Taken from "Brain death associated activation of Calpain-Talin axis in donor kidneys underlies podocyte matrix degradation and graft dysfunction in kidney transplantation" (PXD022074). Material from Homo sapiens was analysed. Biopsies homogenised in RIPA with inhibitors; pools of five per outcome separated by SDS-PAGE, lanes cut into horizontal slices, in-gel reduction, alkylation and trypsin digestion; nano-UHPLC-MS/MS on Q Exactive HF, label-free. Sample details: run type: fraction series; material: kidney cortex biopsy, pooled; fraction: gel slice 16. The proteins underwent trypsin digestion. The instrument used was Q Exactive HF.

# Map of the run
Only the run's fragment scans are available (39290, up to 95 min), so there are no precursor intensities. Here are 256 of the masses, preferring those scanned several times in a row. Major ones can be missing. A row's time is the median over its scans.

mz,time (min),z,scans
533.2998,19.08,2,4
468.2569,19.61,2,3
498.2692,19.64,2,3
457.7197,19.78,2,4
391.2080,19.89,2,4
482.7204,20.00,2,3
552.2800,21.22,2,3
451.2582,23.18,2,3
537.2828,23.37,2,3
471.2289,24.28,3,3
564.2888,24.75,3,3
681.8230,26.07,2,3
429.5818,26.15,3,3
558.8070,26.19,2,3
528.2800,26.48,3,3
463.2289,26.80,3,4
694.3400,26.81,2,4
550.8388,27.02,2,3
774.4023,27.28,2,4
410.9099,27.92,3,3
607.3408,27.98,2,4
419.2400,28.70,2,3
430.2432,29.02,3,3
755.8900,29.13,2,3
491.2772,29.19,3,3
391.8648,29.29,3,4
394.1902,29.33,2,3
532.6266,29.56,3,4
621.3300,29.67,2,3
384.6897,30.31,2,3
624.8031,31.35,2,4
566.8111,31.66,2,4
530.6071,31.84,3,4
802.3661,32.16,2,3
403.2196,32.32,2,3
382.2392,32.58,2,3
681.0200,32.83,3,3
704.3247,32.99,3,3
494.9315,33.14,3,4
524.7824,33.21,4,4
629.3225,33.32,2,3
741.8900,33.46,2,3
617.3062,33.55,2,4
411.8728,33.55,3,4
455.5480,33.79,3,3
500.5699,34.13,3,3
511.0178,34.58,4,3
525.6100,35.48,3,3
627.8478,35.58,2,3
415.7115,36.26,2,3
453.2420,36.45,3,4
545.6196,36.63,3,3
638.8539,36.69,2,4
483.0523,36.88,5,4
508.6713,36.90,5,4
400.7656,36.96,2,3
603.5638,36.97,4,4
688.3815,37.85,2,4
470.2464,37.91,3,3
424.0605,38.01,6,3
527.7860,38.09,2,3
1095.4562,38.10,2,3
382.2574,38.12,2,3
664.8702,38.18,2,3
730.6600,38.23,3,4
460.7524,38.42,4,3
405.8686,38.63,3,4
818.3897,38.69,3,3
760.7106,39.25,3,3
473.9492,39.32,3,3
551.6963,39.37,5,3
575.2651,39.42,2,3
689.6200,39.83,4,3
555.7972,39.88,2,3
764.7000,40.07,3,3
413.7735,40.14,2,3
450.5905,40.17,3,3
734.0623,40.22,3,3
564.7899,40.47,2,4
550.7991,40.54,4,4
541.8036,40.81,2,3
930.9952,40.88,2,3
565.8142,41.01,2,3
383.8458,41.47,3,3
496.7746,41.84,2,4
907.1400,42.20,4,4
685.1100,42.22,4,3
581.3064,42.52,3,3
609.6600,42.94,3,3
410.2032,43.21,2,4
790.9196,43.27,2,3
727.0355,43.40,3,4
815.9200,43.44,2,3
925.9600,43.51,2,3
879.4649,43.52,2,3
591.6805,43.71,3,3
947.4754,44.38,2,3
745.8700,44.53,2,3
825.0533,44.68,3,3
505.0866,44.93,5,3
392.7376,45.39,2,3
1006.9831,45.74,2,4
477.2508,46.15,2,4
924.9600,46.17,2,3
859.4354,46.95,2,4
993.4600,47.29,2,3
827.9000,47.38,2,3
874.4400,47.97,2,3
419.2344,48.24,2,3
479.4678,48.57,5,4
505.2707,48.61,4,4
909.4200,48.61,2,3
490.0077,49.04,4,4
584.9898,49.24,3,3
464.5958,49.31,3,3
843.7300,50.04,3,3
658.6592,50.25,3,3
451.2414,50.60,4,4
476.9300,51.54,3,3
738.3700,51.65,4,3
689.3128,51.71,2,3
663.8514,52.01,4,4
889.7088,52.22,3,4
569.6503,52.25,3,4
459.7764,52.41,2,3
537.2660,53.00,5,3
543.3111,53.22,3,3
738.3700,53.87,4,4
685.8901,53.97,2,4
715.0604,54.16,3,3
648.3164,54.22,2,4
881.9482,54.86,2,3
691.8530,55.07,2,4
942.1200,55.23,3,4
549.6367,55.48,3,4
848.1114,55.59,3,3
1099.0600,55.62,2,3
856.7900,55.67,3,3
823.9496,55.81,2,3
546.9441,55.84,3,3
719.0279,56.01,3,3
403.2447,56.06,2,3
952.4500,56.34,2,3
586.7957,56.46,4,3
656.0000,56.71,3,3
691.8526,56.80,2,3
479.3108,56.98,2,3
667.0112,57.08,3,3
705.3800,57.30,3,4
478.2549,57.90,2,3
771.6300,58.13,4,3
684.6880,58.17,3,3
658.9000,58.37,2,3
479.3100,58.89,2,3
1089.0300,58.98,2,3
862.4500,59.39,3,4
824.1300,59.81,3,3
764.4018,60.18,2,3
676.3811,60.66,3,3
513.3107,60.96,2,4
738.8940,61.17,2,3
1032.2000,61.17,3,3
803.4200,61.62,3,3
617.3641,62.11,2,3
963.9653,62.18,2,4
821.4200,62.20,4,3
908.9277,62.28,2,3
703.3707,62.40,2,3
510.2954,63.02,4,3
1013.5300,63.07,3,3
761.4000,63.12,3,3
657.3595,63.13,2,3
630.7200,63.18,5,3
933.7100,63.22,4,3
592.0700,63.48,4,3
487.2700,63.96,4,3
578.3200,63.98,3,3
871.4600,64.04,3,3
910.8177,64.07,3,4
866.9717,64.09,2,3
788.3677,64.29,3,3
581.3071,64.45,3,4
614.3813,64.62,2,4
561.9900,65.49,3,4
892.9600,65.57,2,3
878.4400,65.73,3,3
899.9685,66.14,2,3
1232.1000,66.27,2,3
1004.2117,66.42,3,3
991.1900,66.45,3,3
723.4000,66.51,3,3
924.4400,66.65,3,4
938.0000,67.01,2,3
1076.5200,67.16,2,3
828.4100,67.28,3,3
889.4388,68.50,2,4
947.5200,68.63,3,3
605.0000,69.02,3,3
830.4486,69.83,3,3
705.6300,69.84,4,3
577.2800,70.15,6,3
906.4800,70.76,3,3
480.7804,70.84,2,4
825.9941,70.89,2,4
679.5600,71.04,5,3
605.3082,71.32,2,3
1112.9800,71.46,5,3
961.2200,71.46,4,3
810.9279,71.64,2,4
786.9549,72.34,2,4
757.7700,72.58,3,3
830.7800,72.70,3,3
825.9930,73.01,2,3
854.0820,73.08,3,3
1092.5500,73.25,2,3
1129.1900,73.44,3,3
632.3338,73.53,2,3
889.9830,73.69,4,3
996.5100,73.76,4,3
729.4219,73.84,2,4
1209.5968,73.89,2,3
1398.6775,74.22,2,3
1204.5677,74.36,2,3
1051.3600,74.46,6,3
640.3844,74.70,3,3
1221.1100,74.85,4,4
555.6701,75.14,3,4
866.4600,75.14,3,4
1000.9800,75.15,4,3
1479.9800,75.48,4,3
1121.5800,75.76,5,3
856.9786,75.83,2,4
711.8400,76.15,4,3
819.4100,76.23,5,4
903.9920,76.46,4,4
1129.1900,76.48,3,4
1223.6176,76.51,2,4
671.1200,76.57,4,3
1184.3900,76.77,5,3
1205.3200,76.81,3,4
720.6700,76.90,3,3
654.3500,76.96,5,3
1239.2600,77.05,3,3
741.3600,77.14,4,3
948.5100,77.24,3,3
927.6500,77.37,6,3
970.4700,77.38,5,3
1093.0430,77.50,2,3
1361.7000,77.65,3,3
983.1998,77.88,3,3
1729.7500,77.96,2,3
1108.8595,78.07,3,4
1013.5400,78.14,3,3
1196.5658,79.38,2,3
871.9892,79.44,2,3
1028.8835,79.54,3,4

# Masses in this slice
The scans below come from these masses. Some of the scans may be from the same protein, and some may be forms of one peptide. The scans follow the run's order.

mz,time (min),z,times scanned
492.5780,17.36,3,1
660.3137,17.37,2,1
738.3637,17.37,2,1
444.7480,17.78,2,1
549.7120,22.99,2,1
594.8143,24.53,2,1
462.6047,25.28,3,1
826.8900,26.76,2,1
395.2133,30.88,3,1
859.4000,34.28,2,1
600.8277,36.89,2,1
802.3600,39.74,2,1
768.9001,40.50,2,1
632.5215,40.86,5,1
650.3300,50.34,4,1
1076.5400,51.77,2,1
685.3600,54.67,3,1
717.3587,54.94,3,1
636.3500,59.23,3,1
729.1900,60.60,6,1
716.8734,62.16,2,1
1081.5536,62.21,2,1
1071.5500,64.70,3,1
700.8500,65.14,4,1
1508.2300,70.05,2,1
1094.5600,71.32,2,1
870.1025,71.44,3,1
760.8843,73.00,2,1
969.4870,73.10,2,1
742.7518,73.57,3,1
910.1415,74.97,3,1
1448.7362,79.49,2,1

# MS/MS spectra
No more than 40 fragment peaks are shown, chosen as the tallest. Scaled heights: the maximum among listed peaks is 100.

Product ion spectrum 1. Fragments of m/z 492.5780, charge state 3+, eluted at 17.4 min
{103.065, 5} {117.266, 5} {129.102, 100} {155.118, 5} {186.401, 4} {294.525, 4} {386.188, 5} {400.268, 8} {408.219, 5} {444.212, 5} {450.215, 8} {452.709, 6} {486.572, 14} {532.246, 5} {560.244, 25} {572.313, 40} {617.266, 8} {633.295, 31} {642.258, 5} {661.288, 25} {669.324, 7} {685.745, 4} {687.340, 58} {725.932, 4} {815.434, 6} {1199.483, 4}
Ions assigned: 129.102 y1-H2O, 687.340 y6, 572.313 y5, 633.295 a7, 661.288 b7, 560.244 b6, 486.572 precursor-H2O+++, 400.268 y3, 669.324 y6-H2O, 452.709 b9++, 815.434 y7, 408.219 y7++, 386.188 b8-H2O++, 532.246 a6
Ranked matches:
1) RDSSGGTKDGDRPK - fairly confident, 90%
Source protein: 5'-AMP-activated protein kinase subunit beta-1 (PRKAB1, Q9Y478)

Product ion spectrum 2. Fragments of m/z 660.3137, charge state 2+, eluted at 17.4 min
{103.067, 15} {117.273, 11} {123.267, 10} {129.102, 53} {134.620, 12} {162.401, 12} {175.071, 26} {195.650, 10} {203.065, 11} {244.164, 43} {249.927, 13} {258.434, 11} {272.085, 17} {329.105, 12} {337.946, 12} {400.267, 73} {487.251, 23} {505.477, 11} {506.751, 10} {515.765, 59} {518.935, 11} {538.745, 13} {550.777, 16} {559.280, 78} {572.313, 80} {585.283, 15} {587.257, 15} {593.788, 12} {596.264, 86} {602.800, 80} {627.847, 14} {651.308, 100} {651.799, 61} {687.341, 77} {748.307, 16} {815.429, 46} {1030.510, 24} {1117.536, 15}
Compared with scan 1, the neutral mass is about 156.10 Da lighter. Recurring here: that scan's y3, y5, y6 and y7.
Ions assigned: 651.308 precursor-H2O++, 572.313 y5, 602.800 y12++, 559.280 y11++, 687.341 y6, 400.267 y3, 651.799 precursor-NH3++, 515.765 y10++, 129.102 y1-H2O, 815.429 y7, 244.164 y2, 175.071 a2, 487.251 y9++, 272.085 b3-H2O, 748.307 b8, 587.257 b12++, 329.105 b4-H2O, 593.788 y12-H2O++, 203.065 b2
Ranked matches:
1) DSSGGTKDGDRPK - confident, 99%
Source protein: 5'-AMP-activated protein kinase subunit beta-1 (PRKAB1, Q9Y478)

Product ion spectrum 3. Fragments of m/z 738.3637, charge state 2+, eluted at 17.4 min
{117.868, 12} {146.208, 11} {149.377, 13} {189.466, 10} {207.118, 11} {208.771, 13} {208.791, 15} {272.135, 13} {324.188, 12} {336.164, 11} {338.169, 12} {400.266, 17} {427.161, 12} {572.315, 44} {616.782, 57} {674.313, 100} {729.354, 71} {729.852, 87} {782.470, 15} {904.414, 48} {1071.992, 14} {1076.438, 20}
Against scan 2, this peptide measures about 156.10 Da heavier. Recurring here: that scan's y3 and y5. Moved by the same mass: that scan's b8 to 904.414 (b9 here).
Ions assigned: 729.852 precursor-NH3++, 729.354 precursor-H2O++, 616.782 b12++, 904.414 b9, 572.315 y5, 400.266 y3, 272.135 b2
Ranked matches:
1) RDSSGGTKDGDRPK - fairly confident, 90%
Source protein: 5'-AMP-activated protein kinase subunit beta-1 (PRKAB1, Q9Y478)

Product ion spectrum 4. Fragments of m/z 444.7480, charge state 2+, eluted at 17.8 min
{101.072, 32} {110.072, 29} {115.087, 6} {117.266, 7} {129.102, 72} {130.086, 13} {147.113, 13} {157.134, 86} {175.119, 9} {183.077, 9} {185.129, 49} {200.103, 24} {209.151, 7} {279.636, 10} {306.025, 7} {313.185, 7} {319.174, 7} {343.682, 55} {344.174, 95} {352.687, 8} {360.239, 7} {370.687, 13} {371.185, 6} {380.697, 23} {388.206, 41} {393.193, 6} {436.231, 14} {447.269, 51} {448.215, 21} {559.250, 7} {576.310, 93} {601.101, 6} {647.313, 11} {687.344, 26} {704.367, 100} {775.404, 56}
Ions assigned: 704.367 y6, 344.174 y6-NH3++, 576.310 y5, 157.134 a2, 129.102 y1-H2O, 775.404 y7, 343.682 y6-H2O++, 447.269 y4, 185.129 b2, 388.206 y7++, 101.072 imm Q, 687.344 y6-NH3, 200.103 int. AQ, 436.231 precursor-NH3++, 147.113 y1, 130.086 y1-NH3, 352.687 y6++, 360.239 y3, 313.185 b3
Ranked matches:
1) LAQESGRK - confident, 99%
Source protein: Isocitrate dehydrogenase [NAD] subunit gamma, mitochondrial (IDH3G, P51553)

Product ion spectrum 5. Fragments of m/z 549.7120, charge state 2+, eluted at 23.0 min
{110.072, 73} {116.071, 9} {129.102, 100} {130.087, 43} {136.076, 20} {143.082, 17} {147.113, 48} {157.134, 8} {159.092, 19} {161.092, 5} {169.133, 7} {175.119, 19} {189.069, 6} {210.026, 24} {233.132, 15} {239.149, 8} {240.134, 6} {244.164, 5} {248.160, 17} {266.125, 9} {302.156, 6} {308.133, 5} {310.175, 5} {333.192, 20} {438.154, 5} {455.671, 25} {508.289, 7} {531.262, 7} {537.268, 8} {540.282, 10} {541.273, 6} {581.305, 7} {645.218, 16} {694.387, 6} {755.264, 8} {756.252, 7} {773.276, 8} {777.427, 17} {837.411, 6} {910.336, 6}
Ions assigned: -
Ranked matches: no peptide assigned

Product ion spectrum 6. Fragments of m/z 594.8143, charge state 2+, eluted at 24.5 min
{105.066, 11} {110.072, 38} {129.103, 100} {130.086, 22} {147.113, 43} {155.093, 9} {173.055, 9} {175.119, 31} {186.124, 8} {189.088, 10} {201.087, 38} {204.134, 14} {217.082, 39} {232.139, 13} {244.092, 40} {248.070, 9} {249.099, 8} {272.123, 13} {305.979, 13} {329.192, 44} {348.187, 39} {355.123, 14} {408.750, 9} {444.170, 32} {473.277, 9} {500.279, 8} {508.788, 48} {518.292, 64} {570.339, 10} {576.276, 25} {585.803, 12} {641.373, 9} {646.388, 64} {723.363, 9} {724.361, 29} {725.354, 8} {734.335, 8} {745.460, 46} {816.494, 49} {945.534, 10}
Ions assigned: 129.103 y1-H2O, 646.388 y7, 518.292 y6, 816.494 y9, 508.788 y11++, 745.460 y8, 147.113 y1, 244.092 b3, 348.187 y4, 201.087 int. AE, 444.170 b5, 130.086 y1-NH3, 355.123 b4-H2O, 204.134 y2, 272.123 int. AEA, 585.803 precursor-H2O++, 945.534 y10, 408.750 y9++, 173.055 b2, 186.124 y2-H2O, 500.279 y6-H2O
Ranked matches:
1) GDAEAVKGIGSGK - confident, 99%
Source protein: Legumain (LGMN, Q99538)

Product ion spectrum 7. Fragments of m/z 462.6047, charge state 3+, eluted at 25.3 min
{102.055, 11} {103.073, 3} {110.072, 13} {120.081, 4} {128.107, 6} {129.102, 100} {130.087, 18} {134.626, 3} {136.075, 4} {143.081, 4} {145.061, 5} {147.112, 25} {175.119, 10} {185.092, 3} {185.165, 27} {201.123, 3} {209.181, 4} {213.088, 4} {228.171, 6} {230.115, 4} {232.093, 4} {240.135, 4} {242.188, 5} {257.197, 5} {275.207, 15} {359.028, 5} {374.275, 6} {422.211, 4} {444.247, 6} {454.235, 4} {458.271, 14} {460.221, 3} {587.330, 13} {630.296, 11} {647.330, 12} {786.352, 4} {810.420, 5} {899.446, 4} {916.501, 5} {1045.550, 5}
Ions assigned: 129.102 y1-H2O, 185.165 a2, 147.112 y1, 130.087 y1-NH3, 275.207 y2, 587.330 y10++, 102.055 imm E, 374.275 y3, 257.197 y2-H2O, 1045.550 y9, 916.501 y8, 899.446 b8
Ranked matches:
1) VLKEEGNELVKK - confident, 99%
Source protein: Mitochondrial import receptor subunit TOM34 (TOMM34, Q15785)

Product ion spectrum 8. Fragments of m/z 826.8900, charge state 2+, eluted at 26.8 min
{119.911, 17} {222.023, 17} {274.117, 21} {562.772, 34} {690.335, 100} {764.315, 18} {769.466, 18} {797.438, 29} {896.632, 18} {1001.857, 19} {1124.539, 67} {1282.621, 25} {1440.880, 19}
Ions assigned: 690.335 y13++, 1124.539 y10, 562.772 y10++, 797.438 y7, 1282.621 y12, 274.117 b2
Ranked matches:
1) SWPSAPDDSKAQAHR - fairly confident, 90%
Source protein: PDZ and LIM domain protein 4 (PDLIM4, P50479)

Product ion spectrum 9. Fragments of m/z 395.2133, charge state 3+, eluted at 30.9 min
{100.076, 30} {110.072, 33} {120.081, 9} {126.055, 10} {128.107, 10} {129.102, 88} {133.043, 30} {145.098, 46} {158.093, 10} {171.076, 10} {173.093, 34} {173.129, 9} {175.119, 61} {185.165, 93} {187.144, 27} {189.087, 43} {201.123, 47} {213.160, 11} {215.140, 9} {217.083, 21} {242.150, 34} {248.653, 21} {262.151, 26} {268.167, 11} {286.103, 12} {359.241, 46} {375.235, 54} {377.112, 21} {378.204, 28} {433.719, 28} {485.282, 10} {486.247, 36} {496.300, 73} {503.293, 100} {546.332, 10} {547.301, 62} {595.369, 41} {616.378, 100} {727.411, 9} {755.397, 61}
Ions assigned: 185.165 a2, 496.300 y4, 175.119 y1, 755.397 y6, 359.241 y3, 595.369 y5, 110.072 imm H, 133.043 imm C(cam), 378.204 y6++, 433.719 y7-H2O++, 377.112 int. SEC(+57.02), 248.653 y4++, 213.160 b2, 158.093 y1-NH3
Ranked matches:
1) LVSEC(+57.02)VHALR - confident, 99%
Source protein: D-aspartate oxidase (DDO, Q99489)

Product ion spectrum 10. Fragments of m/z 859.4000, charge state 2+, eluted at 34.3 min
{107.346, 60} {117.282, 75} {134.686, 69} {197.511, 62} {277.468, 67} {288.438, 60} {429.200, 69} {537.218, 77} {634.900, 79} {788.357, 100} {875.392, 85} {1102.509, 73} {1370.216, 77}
Ions assigned: 788.357 y7, 875.392 y8, 1102.509 y10, 429.200 y8-H2O++
Ranked matches:
1) QKGDWNLSPDAENSR with an M+1 precursor - tentative, 60%
Source protein: D-aspartate oxidase (DDO, Q99489), if the peptide is right

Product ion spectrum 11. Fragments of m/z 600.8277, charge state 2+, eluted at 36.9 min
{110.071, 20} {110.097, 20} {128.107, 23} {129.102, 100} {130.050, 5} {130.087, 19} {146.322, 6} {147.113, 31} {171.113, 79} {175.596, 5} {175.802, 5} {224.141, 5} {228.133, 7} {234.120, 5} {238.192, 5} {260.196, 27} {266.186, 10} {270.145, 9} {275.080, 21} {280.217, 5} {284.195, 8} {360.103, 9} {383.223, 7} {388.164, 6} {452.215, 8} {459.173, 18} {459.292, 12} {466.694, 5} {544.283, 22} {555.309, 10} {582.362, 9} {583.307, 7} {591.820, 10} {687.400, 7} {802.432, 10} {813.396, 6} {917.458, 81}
Ions assigned: 129.102 y1-H2O, 917.458 y8, 147.113 y1, 260.196 y2, 128.107 a1, 130.087 y1-NH3, 459.173 int. DDEV, 459.292 y4, 591.820 precursor-H2O++, 802.432 y7, 266.186 b2-H2O, 360.103 int. DDE, 284.195 b2, 687.400 y6, 813.396 b7
Ranked matches:
1) (+42.01)-LKDDEVAQLK - leaning, 70%
2) LK(+42.01)DDEVAQLK - doubtful, 20%
The doubt is over which residue is modified.
Source protein: L-lactate dehydrogenase B chain (LDHB, P07195)

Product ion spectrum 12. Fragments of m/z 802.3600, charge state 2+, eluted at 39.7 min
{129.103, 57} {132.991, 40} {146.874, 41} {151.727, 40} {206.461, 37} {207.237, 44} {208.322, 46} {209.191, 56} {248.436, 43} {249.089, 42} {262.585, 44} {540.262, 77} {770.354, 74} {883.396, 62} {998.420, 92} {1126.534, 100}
Ions assigned: 1126.534 y9, 998.420 y8, 540.262 y4, 770.354 precursor-CH4SO++, 883.396 y7, 249.089 b2
Ranked matches:
1) TM(+15.99)TQKDVEDMFSR - fairly confident, 90%
Source protein: ELAV-like protein 1 (ELAVL1, Q15717)

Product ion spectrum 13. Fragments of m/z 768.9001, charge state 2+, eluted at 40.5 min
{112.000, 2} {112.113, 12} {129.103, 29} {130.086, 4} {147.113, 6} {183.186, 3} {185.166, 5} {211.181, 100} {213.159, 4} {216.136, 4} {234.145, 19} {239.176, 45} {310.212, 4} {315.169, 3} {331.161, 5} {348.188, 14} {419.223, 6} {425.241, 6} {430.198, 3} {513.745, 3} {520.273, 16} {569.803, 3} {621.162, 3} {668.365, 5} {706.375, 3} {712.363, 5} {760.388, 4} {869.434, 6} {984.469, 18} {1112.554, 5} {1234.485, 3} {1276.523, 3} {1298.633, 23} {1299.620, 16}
Ions assigned: 211.181 a2, 239.176 b2, 129.103 y1-H2O, 1298.633 y12, 234.145 y2, 984.469 y9, 520.273 y5, 348.188 y3, 112.113 a1, 869.434 y8, 425.241 b4, 147.113 y1, 419.223 y4, 1112.554 y10, 668.365 b6, 331.161 y3-NH3, 216.136 y2-H2O, 130.086 y1-NH3, 310.212 b3, 760.388 precursor-NH3++, 706.375 y7, 315.169 int. ADK
Ranked matches:
1) (+26.02)-IVADKDYSVTANSK - leaning, 75%
Source protein: L-lactate dehydrogenase B chain (LDHB, P07195), if the peptide is right

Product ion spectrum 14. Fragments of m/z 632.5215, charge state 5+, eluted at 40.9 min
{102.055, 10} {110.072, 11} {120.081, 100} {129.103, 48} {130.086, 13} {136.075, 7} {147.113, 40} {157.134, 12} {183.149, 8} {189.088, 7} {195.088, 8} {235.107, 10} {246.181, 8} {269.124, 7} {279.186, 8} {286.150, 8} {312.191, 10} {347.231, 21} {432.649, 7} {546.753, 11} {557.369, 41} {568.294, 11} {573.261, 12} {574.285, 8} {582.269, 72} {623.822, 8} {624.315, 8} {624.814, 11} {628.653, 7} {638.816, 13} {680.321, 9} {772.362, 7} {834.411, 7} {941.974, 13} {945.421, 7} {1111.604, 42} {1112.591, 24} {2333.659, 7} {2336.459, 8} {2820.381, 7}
Ions assigned: 120.081 imm F, 582.269 b10++, 129.103 y1-H2O, 1111.604 y11, 557.369 y5, 147.113 y1, 347.231 y3, 130.086 y1-NH3, 638.816 b11++, 941.974 y18++, 573.261 b10-H2O++, 110.072 imm H, 546.753 b9++, 235.107 a2, 102.055 imm E, 312.191 int. PIT, 680.321 b12-H2O++, 195.088 int. GH, 279.186 y5++, 246.181 y2, 189.088 int. TS, 834.411 b7
Ranked matches:
1) FDKRSEAEEAITSFNGHKPPGSSEPITVK - fairly confident, 90%
Source protein: ELAV-like protein 1 (ELAVL1, Q15717)

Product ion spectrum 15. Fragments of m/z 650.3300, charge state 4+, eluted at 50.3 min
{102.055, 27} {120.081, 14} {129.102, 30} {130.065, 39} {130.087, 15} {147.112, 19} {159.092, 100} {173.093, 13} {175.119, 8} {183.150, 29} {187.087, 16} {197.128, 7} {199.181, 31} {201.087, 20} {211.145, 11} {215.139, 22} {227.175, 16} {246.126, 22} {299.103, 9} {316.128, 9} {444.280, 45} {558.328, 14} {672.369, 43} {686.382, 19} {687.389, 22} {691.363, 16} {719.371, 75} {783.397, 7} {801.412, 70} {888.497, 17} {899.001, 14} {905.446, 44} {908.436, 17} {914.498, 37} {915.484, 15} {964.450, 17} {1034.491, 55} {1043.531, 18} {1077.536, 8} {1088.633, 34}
Ions assigned: 159.092 imm W, 199.181 a2, 102.055 imm E, 908.436 y15++, 964.450 y8, 691.363 y5, 227.175 b2, 1077.536 y9, 175.119 y1
Ranked matches:
1) ILAEADGLSTNHWLIGTDKC(+57.02)VER - fairly confident, 90%
Source protein: N-acetyl-D-glucosamine kinase (NAGK, Q9UJ70)
Probable second peptide in the scan: KGFSEGLWEIENNPTVK (3+, m/z 650.00): 147.112 y1, 444.280 y4, 558.328 y5, 672.369 y6, 719.371 b7, 801.412 y7, 905.446 b8, 914.498 y8, 1034.491 b9, 1043.531 y9

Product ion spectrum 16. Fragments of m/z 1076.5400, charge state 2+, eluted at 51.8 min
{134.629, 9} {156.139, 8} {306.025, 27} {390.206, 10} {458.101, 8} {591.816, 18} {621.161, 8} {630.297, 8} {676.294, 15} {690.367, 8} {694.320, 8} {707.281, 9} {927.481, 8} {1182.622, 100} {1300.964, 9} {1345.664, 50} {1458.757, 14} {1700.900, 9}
Ions assigned: 1182.622 y12, 1345.664 y13, 591.816 y12++, 676.294 b7-H2O, 1458.757 y14, 390.206 y4, 927.481 y9
Ranked matches:
1) DGSGLTYIYPGTSHVTLGGTR - tentative, 60%
Source protein: D-aspartate oxidase (DDO, Q99489), if the peptide is right

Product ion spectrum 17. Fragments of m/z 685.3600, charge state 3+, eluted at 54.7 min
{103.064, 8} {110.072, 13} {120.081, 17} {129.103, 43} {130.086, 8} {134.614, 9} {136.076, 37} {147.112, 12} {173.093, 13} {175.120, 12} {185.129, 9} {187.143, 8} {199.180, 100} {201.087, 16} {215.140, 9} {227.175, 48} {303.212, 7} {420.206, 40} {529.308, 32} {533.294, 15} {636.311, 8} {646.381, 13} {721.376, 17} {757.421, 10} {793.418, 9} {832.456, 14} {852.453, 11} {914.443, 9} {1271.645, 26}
Relative to scan 15, the neutral mass is about 544.23 Da lighter. Shared peaks include scan 15's b2. Shifted by that mass, divided by the ion's charge: scan 15's y8 to 420.206 (y4 here), y9 to 533.294 (y5 here), y15++ to 636.311 (y11++ here).
Ions assigned: 199.180 a2, 227.175 b2, 129.103 y1-H2O, 420.206 y4, 1271.645 y11, 721.376 y13++, 201.087 int. AE, 533.294 y5, 832.456 y7, 646.381 y6, 110.072 imm H, 173.093 y3-H2O++, 147.112 y1, 852.453 b9-H2O, 185.129 int. LA, 914.443 y17++, 636.311 y11++, 130.086 y1-NH3
Ranked matches:
1) ILAEADGLSTNHWLIGTDK - fairly confident, 90%
Source protein: N-acetyl-D-glucosamine kinase (NAGK, Q9UJ70)

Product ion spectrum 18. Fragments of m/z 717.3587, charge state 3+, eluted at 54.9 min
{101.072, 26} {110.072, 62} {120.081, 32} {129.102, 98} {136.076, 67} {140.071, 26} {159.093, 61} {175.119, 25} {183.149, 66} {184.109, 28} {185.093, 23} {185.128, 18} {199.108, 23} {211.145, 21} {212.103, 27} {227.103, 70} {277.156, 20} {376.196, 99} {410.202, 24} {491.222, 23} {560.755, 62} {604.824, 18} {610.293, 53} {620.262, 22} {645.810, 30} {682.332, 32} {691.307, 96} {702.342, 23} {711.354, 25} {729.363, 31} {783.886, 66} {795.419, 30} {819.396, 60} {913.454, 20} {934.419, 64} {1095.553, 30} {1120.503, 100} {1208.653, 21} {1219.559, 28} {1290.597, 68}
Ions assigned: 1120.503 y10, 376.196 y4, 691.307 y7, 1290.597 y12, 136.076 imm Y, 783.886 y14++, 183.149 int. PL-CO, 934.419 y9, 560.755 y10++, 159.093 imm W, 819.396 y8, 610.293 y11++, 729.363 b7-H2O, 645.810 y12++, 1219.559 y11, 212.103 b2-H2O, 101.072 a1, 175.119 y1, 711.354 precursor-H2O+++, 410.202 y8++, 491.222 y5, 702.342 y13++, 620.262 y6, 211.145 int. PL, 277.156 int. LY, 185.128 int. LA
Ranked matches:
1) QTSGPLYLAVWDKAEDSGGR - confident, 99%
Source protein: Renalase (RNLS, Q5VYX0)

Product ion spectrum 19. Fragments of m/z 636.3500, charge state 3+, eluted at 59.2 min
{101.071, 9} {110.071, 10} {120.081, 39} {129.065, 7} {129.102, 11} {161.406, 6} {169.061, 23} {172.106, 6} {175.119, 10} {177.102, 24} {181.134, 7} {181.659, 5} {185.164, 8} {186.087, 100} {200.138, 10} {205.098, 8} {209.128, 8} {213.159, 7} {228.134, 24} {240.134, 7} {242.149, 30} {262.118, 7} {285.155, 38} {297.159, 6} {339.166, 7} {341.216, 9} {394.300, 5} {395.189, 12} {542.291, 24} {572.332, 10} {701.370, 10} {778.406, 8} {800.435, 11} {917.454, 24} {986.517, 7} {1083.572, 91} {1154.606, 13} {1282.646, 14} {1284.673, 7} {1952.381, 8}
Ions assigned: 186.087 b2, 1083.572 y8, 120.081 imm F, 285.155 b3, 242.149 int. LQ, 542.291 y8++, 228.134 int. QV, 169.061 b2-NH3, 1154.606 y9, 800.435 y6, 110.071 imm H, 175.119 y1, 200.138 int. QV-CO, 572.332 y4, 701.370 y5, 101.071 imm Q, 341.216 int. QVL, 185.164 int. VL-CO, 213.159 int. VL, 986.517 y7
Ranked matches:
1) GQVLQVQAPWVEHFIR - confident, 99%
Source protein: D-aspartate oxidase (DDO, Q99489)

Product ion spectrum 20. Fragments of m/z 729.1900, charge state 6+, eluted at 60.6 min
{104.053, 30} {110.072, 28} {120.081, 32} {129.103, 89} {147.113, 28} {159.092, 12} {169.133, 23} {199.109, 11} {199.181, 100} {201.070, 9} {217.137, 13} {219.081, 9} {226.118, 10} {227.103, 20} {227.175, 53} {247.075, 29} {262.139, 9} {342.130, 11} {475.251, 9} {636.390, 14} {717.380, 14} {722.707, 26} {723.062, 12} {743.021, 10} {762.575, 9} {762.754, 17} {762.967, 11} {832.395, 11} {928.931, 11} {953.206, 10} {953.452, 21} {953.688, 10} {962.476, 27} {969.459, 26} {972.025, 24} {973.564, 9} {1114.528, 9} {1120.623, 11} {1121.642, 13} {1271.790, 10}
Ions assigned: 199.181 a2, 129.103 y1-H2O, 227.175 b2, 120.081 imm F, 104.053 imm M, 247.075 int. MD, 110.072 imm H, 147.113 y1, 969.459 y8, 227.103 int. PE, 717.380 y6, 159.092 imm W, 342.130 int. PED, 832.395 y7, 199.109 int. PE-CO, 743.021 y18+++, 219.081 int. MD-CO, 475.251 y4, 262.139 y2
Ranked matches:
1) ILMDSPEDADLFHSEEIKAPEKEEFLAWQHDLEVNDK with an M+2 precursor - tentative, 45%
2) ILMDSPEDADLFHSEEIKAPEKEEFLAWQ(+0.98)HDLEVNDK with an M+1 precursor - doubtful, 15%
A deamidated peptide is hard to tell from a heavier isotope of the unmodified one.
Source protein: 5'-AMP-activated protein kinase subunit beta-1 (PRKAB1, Q9Y478), if the peptide is right

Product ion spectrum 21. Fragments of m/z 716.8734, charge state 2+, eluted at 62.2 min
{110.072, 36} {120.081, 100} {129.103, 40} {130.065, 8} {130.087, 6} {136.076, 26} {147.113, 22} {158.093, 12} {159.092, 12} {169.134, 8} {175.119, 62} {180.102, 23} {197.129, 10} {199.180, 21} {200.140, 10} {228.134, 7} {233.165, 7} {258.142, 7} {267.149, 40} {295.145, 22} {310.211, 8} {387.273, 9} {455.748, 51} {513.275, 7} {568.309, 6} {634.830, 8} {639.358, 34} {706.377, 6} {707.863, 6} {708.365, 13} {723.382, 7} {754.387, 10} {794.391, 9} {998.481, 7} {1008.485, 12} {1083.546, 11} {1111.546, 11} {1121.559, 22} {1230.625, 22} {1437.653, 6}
Ions assigned: 120.081 imm F, 175.119 y1, 455.748 y7++, 267.149 a2, 639.358 y5, 1121.559 y9-NH3, 295.145 b2, 708.365 precursor-NH3++, 158.093 y1-NH3, 1008.485 y8-NH3, 1111.546 b9, 754.387 y6, 794.391 b6, 634.830 y10-NH3++, 998.481 b8, 707.863 precursor-H2O++
Ranked matches:
1) FFLDRDGFLFR - fairly confident, 90%
2) FFIDRDGFLFR - doubtful, 5%
Mass alone cannot separate the I and L versions.
Source protein: BTB/POZ domain-containing protein KCTD12 (KCTD12, Q96CX2) (or a close relative)

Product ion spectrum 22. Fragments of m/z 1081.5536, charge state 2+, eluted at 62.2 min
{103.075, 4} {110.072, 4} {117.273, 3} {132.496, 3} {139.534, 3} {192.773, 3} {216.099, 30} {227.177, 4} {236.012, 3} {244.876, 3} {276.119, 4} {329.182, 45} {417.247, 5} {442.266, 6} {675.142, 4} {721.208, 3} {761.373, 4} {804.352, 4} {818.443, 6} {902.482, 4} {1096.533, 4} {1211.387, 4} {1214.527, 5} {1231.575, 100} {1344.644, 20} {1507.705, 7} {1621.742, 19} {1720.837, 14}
Ions assigned: 1231.575 y10, 329.182 b3, 216.099 b2, 1344.644 y11, 1621.742 y13, 1720.837 y14, 1507.705 y12, 818.443 b7, 442.266 b4, 417.247 y3, 1214.527 y10-NH3, 227.177 int. LI, 761.373 y6
Ranked matches:
1) TNLIVNYLPQNMTQDELR - confident, 99%
Source protein: ELAV-like protein 1 (ELAVL1, Q15717)

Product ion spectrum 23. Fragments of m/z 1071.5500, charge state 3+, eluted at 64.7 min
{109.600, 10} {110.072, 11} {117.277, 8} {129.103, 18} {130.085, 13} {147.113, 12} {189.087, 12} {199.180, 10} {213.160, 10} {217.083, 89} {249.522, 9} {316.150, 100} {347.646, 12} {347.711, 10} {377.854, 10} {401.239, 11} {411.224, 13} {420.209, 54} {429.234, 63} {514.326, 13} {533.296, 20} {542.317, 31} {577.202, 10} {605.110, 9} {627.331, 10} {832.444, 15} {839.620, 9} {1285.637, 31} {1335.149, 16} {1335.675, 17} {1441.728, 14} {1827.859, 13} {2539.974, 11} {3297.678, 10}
Ions assigned: 316.150 b3, 217.083 b2, 429.234 b4, 420.209 y4, 542.317 b5, 1285.637 y24++, 533.296 y5, 129.103 y1-H2O, 1335.149 y25++, 832.444 y7, 1441.728 y13, 1827.859 y17, 411.224 b4-H2O, 514.326 a5, 130.085 y1-NH3, 189.087 a2, 147.113 y1, 401.239 a4, 110.072 imm H, 213.160 int. VL, 627.331 b12-NH3++
Ranked matches:
1) SEVLLVSEDGKILAEADGLSTNHWLIGTDK with an M+2 precursor - fairly confident, 90%
Source protein: N-acetyl-D-glucosamine kinase (NAGK, Q9UJ70)

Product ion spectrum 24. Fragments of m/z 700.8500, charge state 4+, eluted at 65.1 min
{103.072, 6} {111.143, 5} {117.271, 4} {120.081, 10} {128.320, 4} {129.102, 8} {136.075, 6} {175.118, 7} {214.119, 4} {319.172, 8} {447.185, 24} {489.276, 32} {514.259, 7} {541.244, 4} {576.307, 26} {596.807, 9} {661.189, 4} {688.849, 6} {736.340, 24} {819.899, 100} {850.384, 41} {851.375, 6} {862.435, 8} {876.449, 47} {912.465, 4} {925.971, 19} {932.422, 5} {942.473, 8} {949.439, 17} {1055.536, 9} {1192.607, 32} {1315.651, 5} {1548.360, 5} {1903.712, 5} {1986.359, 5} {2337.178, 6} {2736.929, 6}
Ions assigned: 819.899 b13++, 876.449 b14++, 850.384 y8, 1192.607 b9, 489.276 y5, 576.307 y6, 447.185 int. PSFD, 736.340 y7, 925.971 b15++, 949.439 y9, 120.081 imm F, 596.807 b9++, 1055.536 b8, 942.473 b7, 319.172 y3, 514.259 b4, 175.118 y1, 688.849 b11++, 932.422 y9-NH3, 214.119 int. VN
Ranked matches:
1) RIEDLWELHPSFDIVVNC(+57.02)SGLGSR with an M+1 precursor - confident, 99%
Source protein: D-aspartate oxidase (DDO, Q99489)

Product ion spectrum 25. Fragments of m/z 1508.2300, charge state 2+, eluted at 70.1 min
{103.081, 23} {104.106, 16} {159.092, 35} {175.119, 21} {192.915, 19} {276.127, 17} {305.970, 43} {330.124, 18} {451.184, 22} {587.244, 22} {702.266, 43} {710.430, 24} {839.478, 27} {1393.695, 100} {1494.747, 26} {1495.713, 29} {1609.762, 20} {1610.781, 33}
Ions assigned: 1393.695 y13, 702.266 b6, 159.092 imm W, 839.478 y7, 1494.747 y14, 710.430 y6, 175.119 y1, 1609.762 y15, 330.124 b3
Ranked matches:
1) DVDWGEVDYLIVDTPPGTSDEHLSVVR with an M+2 precursor - fairly confident, 90%
Source protein: Cytosolic Fe-S cluster assembly factor NUBP1 (NUBP1, P53384)

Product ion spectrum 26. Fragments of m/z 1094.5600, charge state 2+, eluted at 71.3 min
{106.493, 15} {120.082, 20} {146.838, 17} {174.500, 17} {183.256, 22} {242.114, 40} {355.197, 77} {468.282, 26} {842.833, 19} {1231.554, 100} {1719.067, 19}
Ions assigned: 1231.554 y10, 355.197 b3, 242.114 b2, 468.282 b4
Ranked matches:
1) (+26.02)-TNLIVNYLPQNMTQDELR - tentative, 40%
Source protein: ELAV-like protein 1 (ELAVL1, Q15717), if the peptide is right

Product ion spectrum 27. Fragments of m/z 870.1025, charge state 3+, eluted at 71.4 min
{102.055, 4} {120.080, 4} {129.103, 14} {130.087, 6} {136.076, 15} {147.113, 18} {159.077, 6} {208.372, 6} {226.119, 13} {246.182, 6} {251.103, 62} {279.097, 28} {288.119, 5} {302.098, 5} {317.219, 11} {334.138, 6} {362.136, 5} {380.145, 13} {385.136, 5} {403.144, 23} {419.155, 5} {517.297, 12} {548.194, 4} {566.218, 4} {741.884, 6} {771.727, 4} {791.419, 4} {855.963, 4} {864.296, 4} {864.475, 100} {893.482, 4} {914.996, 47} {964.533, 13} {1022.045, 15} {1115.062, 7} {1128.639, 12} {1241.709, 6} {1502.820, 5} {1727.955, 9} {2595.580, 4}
Ions assigned: 864.475 y16++, 251.103 a2, 914.996 y17++, 279.097 b2, 403.144 int. TGED, 147.113 y1, 136.076 imm Y, 1022.045 y19++, 129.103 y1-H2O, 964.533 y18++, 226.119 int. PQ, 380.145 b3, 1128.639 y11, 517.297 y5, 317.219 y3, 1727.955 y16, 1115.062 y21++, 246.182 y2, 1241.709 y12, 130.087 y1-NH3, 159.077 int. TG, 302.098 int. GED, 1502.820 y14, 288.119 int. TGE, 419.155 b4-H2O, 362.136 b3-H2O, 548.194 b5-H2O, 102.055 imm E, 120.080 imm F, 855.963 y16-NH3++, 566.218 b5
Ranked matches:
1) DYTGEDVTPQNFLAVLRGDAEAVK - confident, 99%
Source protein: Legumain (LGMN, Q99538)

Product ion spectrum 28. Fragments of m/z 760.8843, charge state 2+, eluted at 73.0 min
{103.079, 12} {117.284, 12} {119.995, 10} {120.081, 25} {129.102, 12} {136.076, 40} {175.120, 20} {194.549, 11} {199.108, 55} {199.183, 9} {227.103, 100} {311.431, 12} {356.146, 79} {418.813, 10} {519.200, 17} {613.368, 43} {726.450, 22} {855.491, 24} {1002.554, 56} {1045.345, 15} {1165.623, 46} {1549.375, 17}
Ions assigned: 227.103 b2, 356.146 b3, 1002.554 y8, 199.108 a2, 1165.623 y9, 613.368 y5, 136.076 imm Y, 120.081 imm F, 855.491 y7, 726.450 y6, 175.120 y1, 519.200 b4
Ranked matches:
1) (+26.02)-EAEYFELPELVR - fairly confident, 90%
Source protein: BTB/POZ domain-containing protein KCTD12 (KCTD12, Q96CX2)

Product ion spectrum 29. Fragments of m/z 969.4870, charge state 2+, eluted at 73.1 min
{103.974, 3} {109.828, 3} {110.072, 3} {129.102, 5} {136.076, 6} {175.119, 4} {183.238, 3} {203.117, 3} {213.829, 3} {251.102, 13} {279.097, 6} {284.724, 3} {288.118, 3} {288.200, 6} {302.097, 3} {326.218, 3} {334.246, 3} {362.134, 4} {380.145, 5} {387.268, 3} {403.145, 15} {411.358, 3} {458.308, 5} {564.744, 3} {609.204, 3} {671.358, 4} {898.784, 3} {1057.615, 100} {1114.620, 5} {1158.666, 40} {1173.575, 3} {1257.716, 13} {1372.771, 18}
Compared with scan 27, this peptide measures about 670.33 Da lighter. The peaks in common include scan 27's b2 and b3. Moved by the same mass: that scan's y11 to 458.308 (y4 here), y16 to 1057.615 (y9 here).
Ions assigned: 1057.615 y9, 1158.666 y10, 1372.771 y12, 403.145 int. TGED, 251.102 a2, 1257.716 y11, 288.200 y2, 136.076 imm Y, 279.097 b2, 380.145 b3, 458.308 y4, 175.119 y1, 362.134 b3-H2O, 288.118 int. TGE, 387.268 y3, 302.097 int. GED
Ranked matches:
1) DYTGEDVTPQNFLAVLR - confident, 99%
Source protein: Legumain (LGMN, Q99538)

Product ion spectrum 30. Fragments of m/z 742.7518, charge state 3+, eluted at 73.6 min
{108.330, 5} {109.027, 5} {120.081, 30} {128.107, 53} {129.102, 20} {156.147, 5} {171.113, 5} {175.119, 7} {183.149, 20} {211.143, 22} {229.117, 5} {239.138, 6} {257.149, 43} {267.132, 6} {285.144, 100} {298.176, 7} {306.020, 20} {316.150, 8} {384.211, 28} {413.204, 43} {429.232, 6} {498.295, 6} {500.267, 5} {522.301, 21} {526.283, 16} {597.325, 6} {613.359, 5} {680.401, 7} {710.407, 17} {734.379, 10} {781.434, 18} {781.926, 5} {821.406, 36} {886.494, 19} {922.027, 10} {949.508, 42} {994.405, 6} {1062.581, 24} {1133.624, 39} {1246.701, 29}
Ions assigned: 285.144 b2, 128.107 a1, 413.204 int. PISD, 257.149 a2, 949.508 y8, 1133.624 y10, 821.406 y7, 120.081 imm F, 1246.701 y11, 384.211 b3, 1062.581 y9, 211.143 int. PI, 522.301 y4, 183.149 int. PI-CO, 886.494 y16++, 781.434 y14++, 526.283 int. PISDI, 734.379 y6, 922.027 y17++, 316.150 int. ISD, 175.119 y1, 680.401 y12++, 298.176 int. PIS, 267.132 b2-H2O, 429.232 int. ISDI, 171.113 int. VA, 229.117 int. EV
Ranked matches:
1) (+42.01)-LEVAPISDIIAIKSPDTFVR - leaning, 80%
Source protein: Electron transfer flavoprotein subunit alpha, mitochondrial (ETFA, P13804), if the peptide is right

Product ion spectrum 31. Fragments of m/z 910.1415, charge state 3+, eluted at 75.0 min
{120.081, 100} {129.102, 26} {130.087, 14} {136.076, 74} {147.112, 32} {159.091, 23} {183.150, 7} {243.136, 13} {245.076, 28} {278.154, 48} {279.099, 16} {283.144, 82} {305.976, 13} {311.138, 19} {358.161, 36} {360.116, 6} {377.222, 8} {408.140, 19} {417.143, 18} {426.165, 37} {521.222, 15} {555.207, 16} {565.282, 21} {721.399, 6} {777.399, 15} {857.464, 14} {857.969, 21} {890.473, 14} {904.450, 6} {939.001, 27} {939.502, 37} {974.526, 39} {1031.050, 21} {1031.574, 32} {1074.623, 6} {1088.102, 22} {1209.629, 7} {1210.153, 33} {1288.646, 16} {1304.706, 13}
Ions assigned: 120.081 imm F, 283.144 y5++, 136.076 imm Y, 278.154 y2, 974.526 y18++, 939.502 y17++ M+1, 426.165 b3, 358.161 int. DEL, 147.112 y1, 245.076 int. DE, 939.001 y17++, 129.102 y1-H2O, 1031.050 y19++, 565.282 y5, 857.969 y16++ M+1, 311.138 b2, 408.140 int. YDE, 279.099 int. YD, 555.207 b4, 1288.646 y12, 521.222 int. YDEL, 130.087 y1-NH3, 857.464 y16++, 377.222 y3, 1209.629 y22++, 904.450 y8
Ranked matches:
1) FYDELLAYGVLRPLSSPIEGMVMK - confident, 99%
Source protein: Renalase (RNLS, Q5VYX0)

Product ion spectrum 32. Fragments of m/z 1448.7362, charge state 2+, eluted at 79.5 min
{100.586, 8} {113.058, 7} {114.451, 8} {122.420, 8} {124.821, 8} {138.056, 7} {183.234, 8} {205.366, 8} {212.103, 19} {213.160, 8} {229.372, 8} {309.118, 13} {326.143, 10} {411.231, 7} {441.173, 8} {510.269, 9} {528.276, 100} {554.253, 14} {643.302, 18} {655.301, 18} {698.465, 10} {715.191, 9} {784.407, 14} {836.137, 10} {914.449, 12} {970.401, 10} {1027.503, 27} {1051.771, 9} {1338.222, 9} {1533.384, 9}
Ions assigned: 528.276 y6, 1027.503 b9, 212.103 int. PN, 643.302 y7, 784.407 b7, 914.449 y10, 326.143 int. PNGG, 213.160 b2
Ranked matches:
1) LVEALEENELTSLAEDLLGLTDPNGGLA - tentative, 60%
Source protein: Tumor necrosis factor receptor type 1-associated DEATH domain protein (TRADD, Q15628), if the peptide is right

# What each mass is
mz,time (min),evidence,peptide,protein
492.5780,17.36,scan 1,RDSSGGTKDGDRPK,PRKAB1
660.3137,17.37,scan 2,DSSGGTKDGDRPK,PRKAB1
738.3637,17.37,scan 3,RDSSGGTKDGDRPK,PRKAB1
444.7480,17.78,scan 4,LAQESGRK,IDH3G
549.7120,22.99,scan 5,unassigned,-
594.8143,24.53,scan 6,GDAEAVKGIGSGK,LGMN
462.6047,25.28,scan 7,VLKEEGNELVKK,TOMM34
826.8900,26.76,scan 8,SWPSAPDDSKAQAHR,PDLIM4
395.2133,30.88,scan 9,LVSEC(+57.02)VHALR,DDO
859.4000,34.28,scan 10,QKGDWNLSPDAENSR with an M+1 precursor (uncertain),"DDO, if the peptide is right"
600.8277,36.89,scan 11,(+42.01)-LKDDEVAQLK (site uncertain),LDHB
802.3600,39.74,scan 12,TM(+15.99)TQKDVEDMFSR,ELAVL1
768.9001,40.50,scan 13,(+26.02)-IVADKDYSVTANSK (uncertain),"LDHB, if the peptide is right"
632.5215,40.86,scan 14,FDKRSEAEEAITSFNGHKPPGSSEPITVK,ELAVL1
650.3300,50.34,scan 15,ILAEADGLSTNHWLIGTDKC(+57.02)VER,NAGK
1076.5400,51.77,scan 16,DGSGLTYIYPGTSHVTLGGTR (uncertain),"DDO, if the peptide is right"
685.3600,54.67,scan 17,ILAEADGLSTNHWLIGTDK,NAGK
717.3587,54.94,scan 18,QTSGPLYLAVWDKAEDSGGR,RNLS
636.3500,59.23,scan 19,GQVLQVQAPWVEHFIR,DDO
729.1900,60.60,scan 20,ILMDSPEDADLFHSEEIKAPEKEEFLAWQHDLEVNDK with an M+2 precursor (only a guess),"PRKAB1, if the peptide is right"
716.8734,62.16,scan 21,FFLDRDGFLFR,KCTD12 (or a close relative)
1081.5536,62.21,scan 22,TNLIVNYLPQNMTQDELR,ELAVL1
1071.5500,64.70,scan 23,SEVLLVSEDGKILAEADGLSTNHWLIGTDK with an M+2 precursor,NAGK
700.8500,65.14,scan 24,RIEDLWELHPSFDIVVNC(+57.02)SGLGSR with an M+1 precursor,DDO
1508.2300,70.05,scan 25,DVDWGEVDYLIVDTPPGTSDEHLSVVR with an M+2 precursor,NUBP1
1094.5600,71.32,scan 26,(+26.02)-TNLIVNYLPQNMTQDELR (only a guess),"ELAVL1, if the peptide is right"
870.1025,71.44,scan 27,DYTGEDVTPQNFLAVLRGDAEAVK,LGMN
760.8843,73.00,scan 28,(+26.02)-EAEYFELPELVR,KCTD12
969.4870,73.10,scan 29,DYTGEDVTPQNFLAVLR,LGMN
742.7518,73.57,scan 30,(+42.01)-LEVAPISDIIAIKSPDTFVR (uncertain),"ETFA, if the peptide is right"
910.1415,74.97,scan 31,FYDELLAYGVLRPLSSPIEGMVMK,RNLS
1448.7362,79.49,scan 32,LVEALEENELTSLAEDLLGLTDPNGGLA (uncertain),"TRADD, if the peptide is right"

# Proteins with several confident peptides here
- Scans 1, 2 and 3: 2 peptides of 5'-AMP-activated protein kinase subunit beta-1 (PRKAB1, Q9Y478). These scans cover residues 22-35 of its 270 residues. Scan 20 may belong here too.
- Scans 6, 27 and 29: 3 peptides of Legumain (LGMN, Q99538). These scans cover residues 102-131 of its 433 residues.
- Scans 9, 19 and 24: 3 peptides of D-aspartate oxidase (DDO, Q99489). These scans cover residues 165-188, 201-216 and 324-333 of its 341 residues. Scans 10 and 16 may belong here too.
- Scans 12, 14 and 22: 3 peptides of ELAV-like protein 1 (ELAVL1, Q15717). These scans cover residues 20-37, 116-128 and 154-182 of its 326 residues. Scan 26 may belong here too.
- Scans 15, 17 and 23: 3 peptides of N-acetyl-D-glucosamine kinase (NAGK, Q9UJ70). These scans cover residues 15-48 of its 344 residues.
- Scans 18 and 31: 2 peptides of Renalase (RNLS, Q5VYX0). These scans cover residues 23-42 and 76-99 of its 342 residues.
- Scans 21 and 28: 2 peptides of BTB/POZ domain-containing protein KCTD12 (KCTD12, Q96CX2). These scans cover residues 80-90 and 116-127 of its 325 residues. 1 of the peptides could also come from a close relative.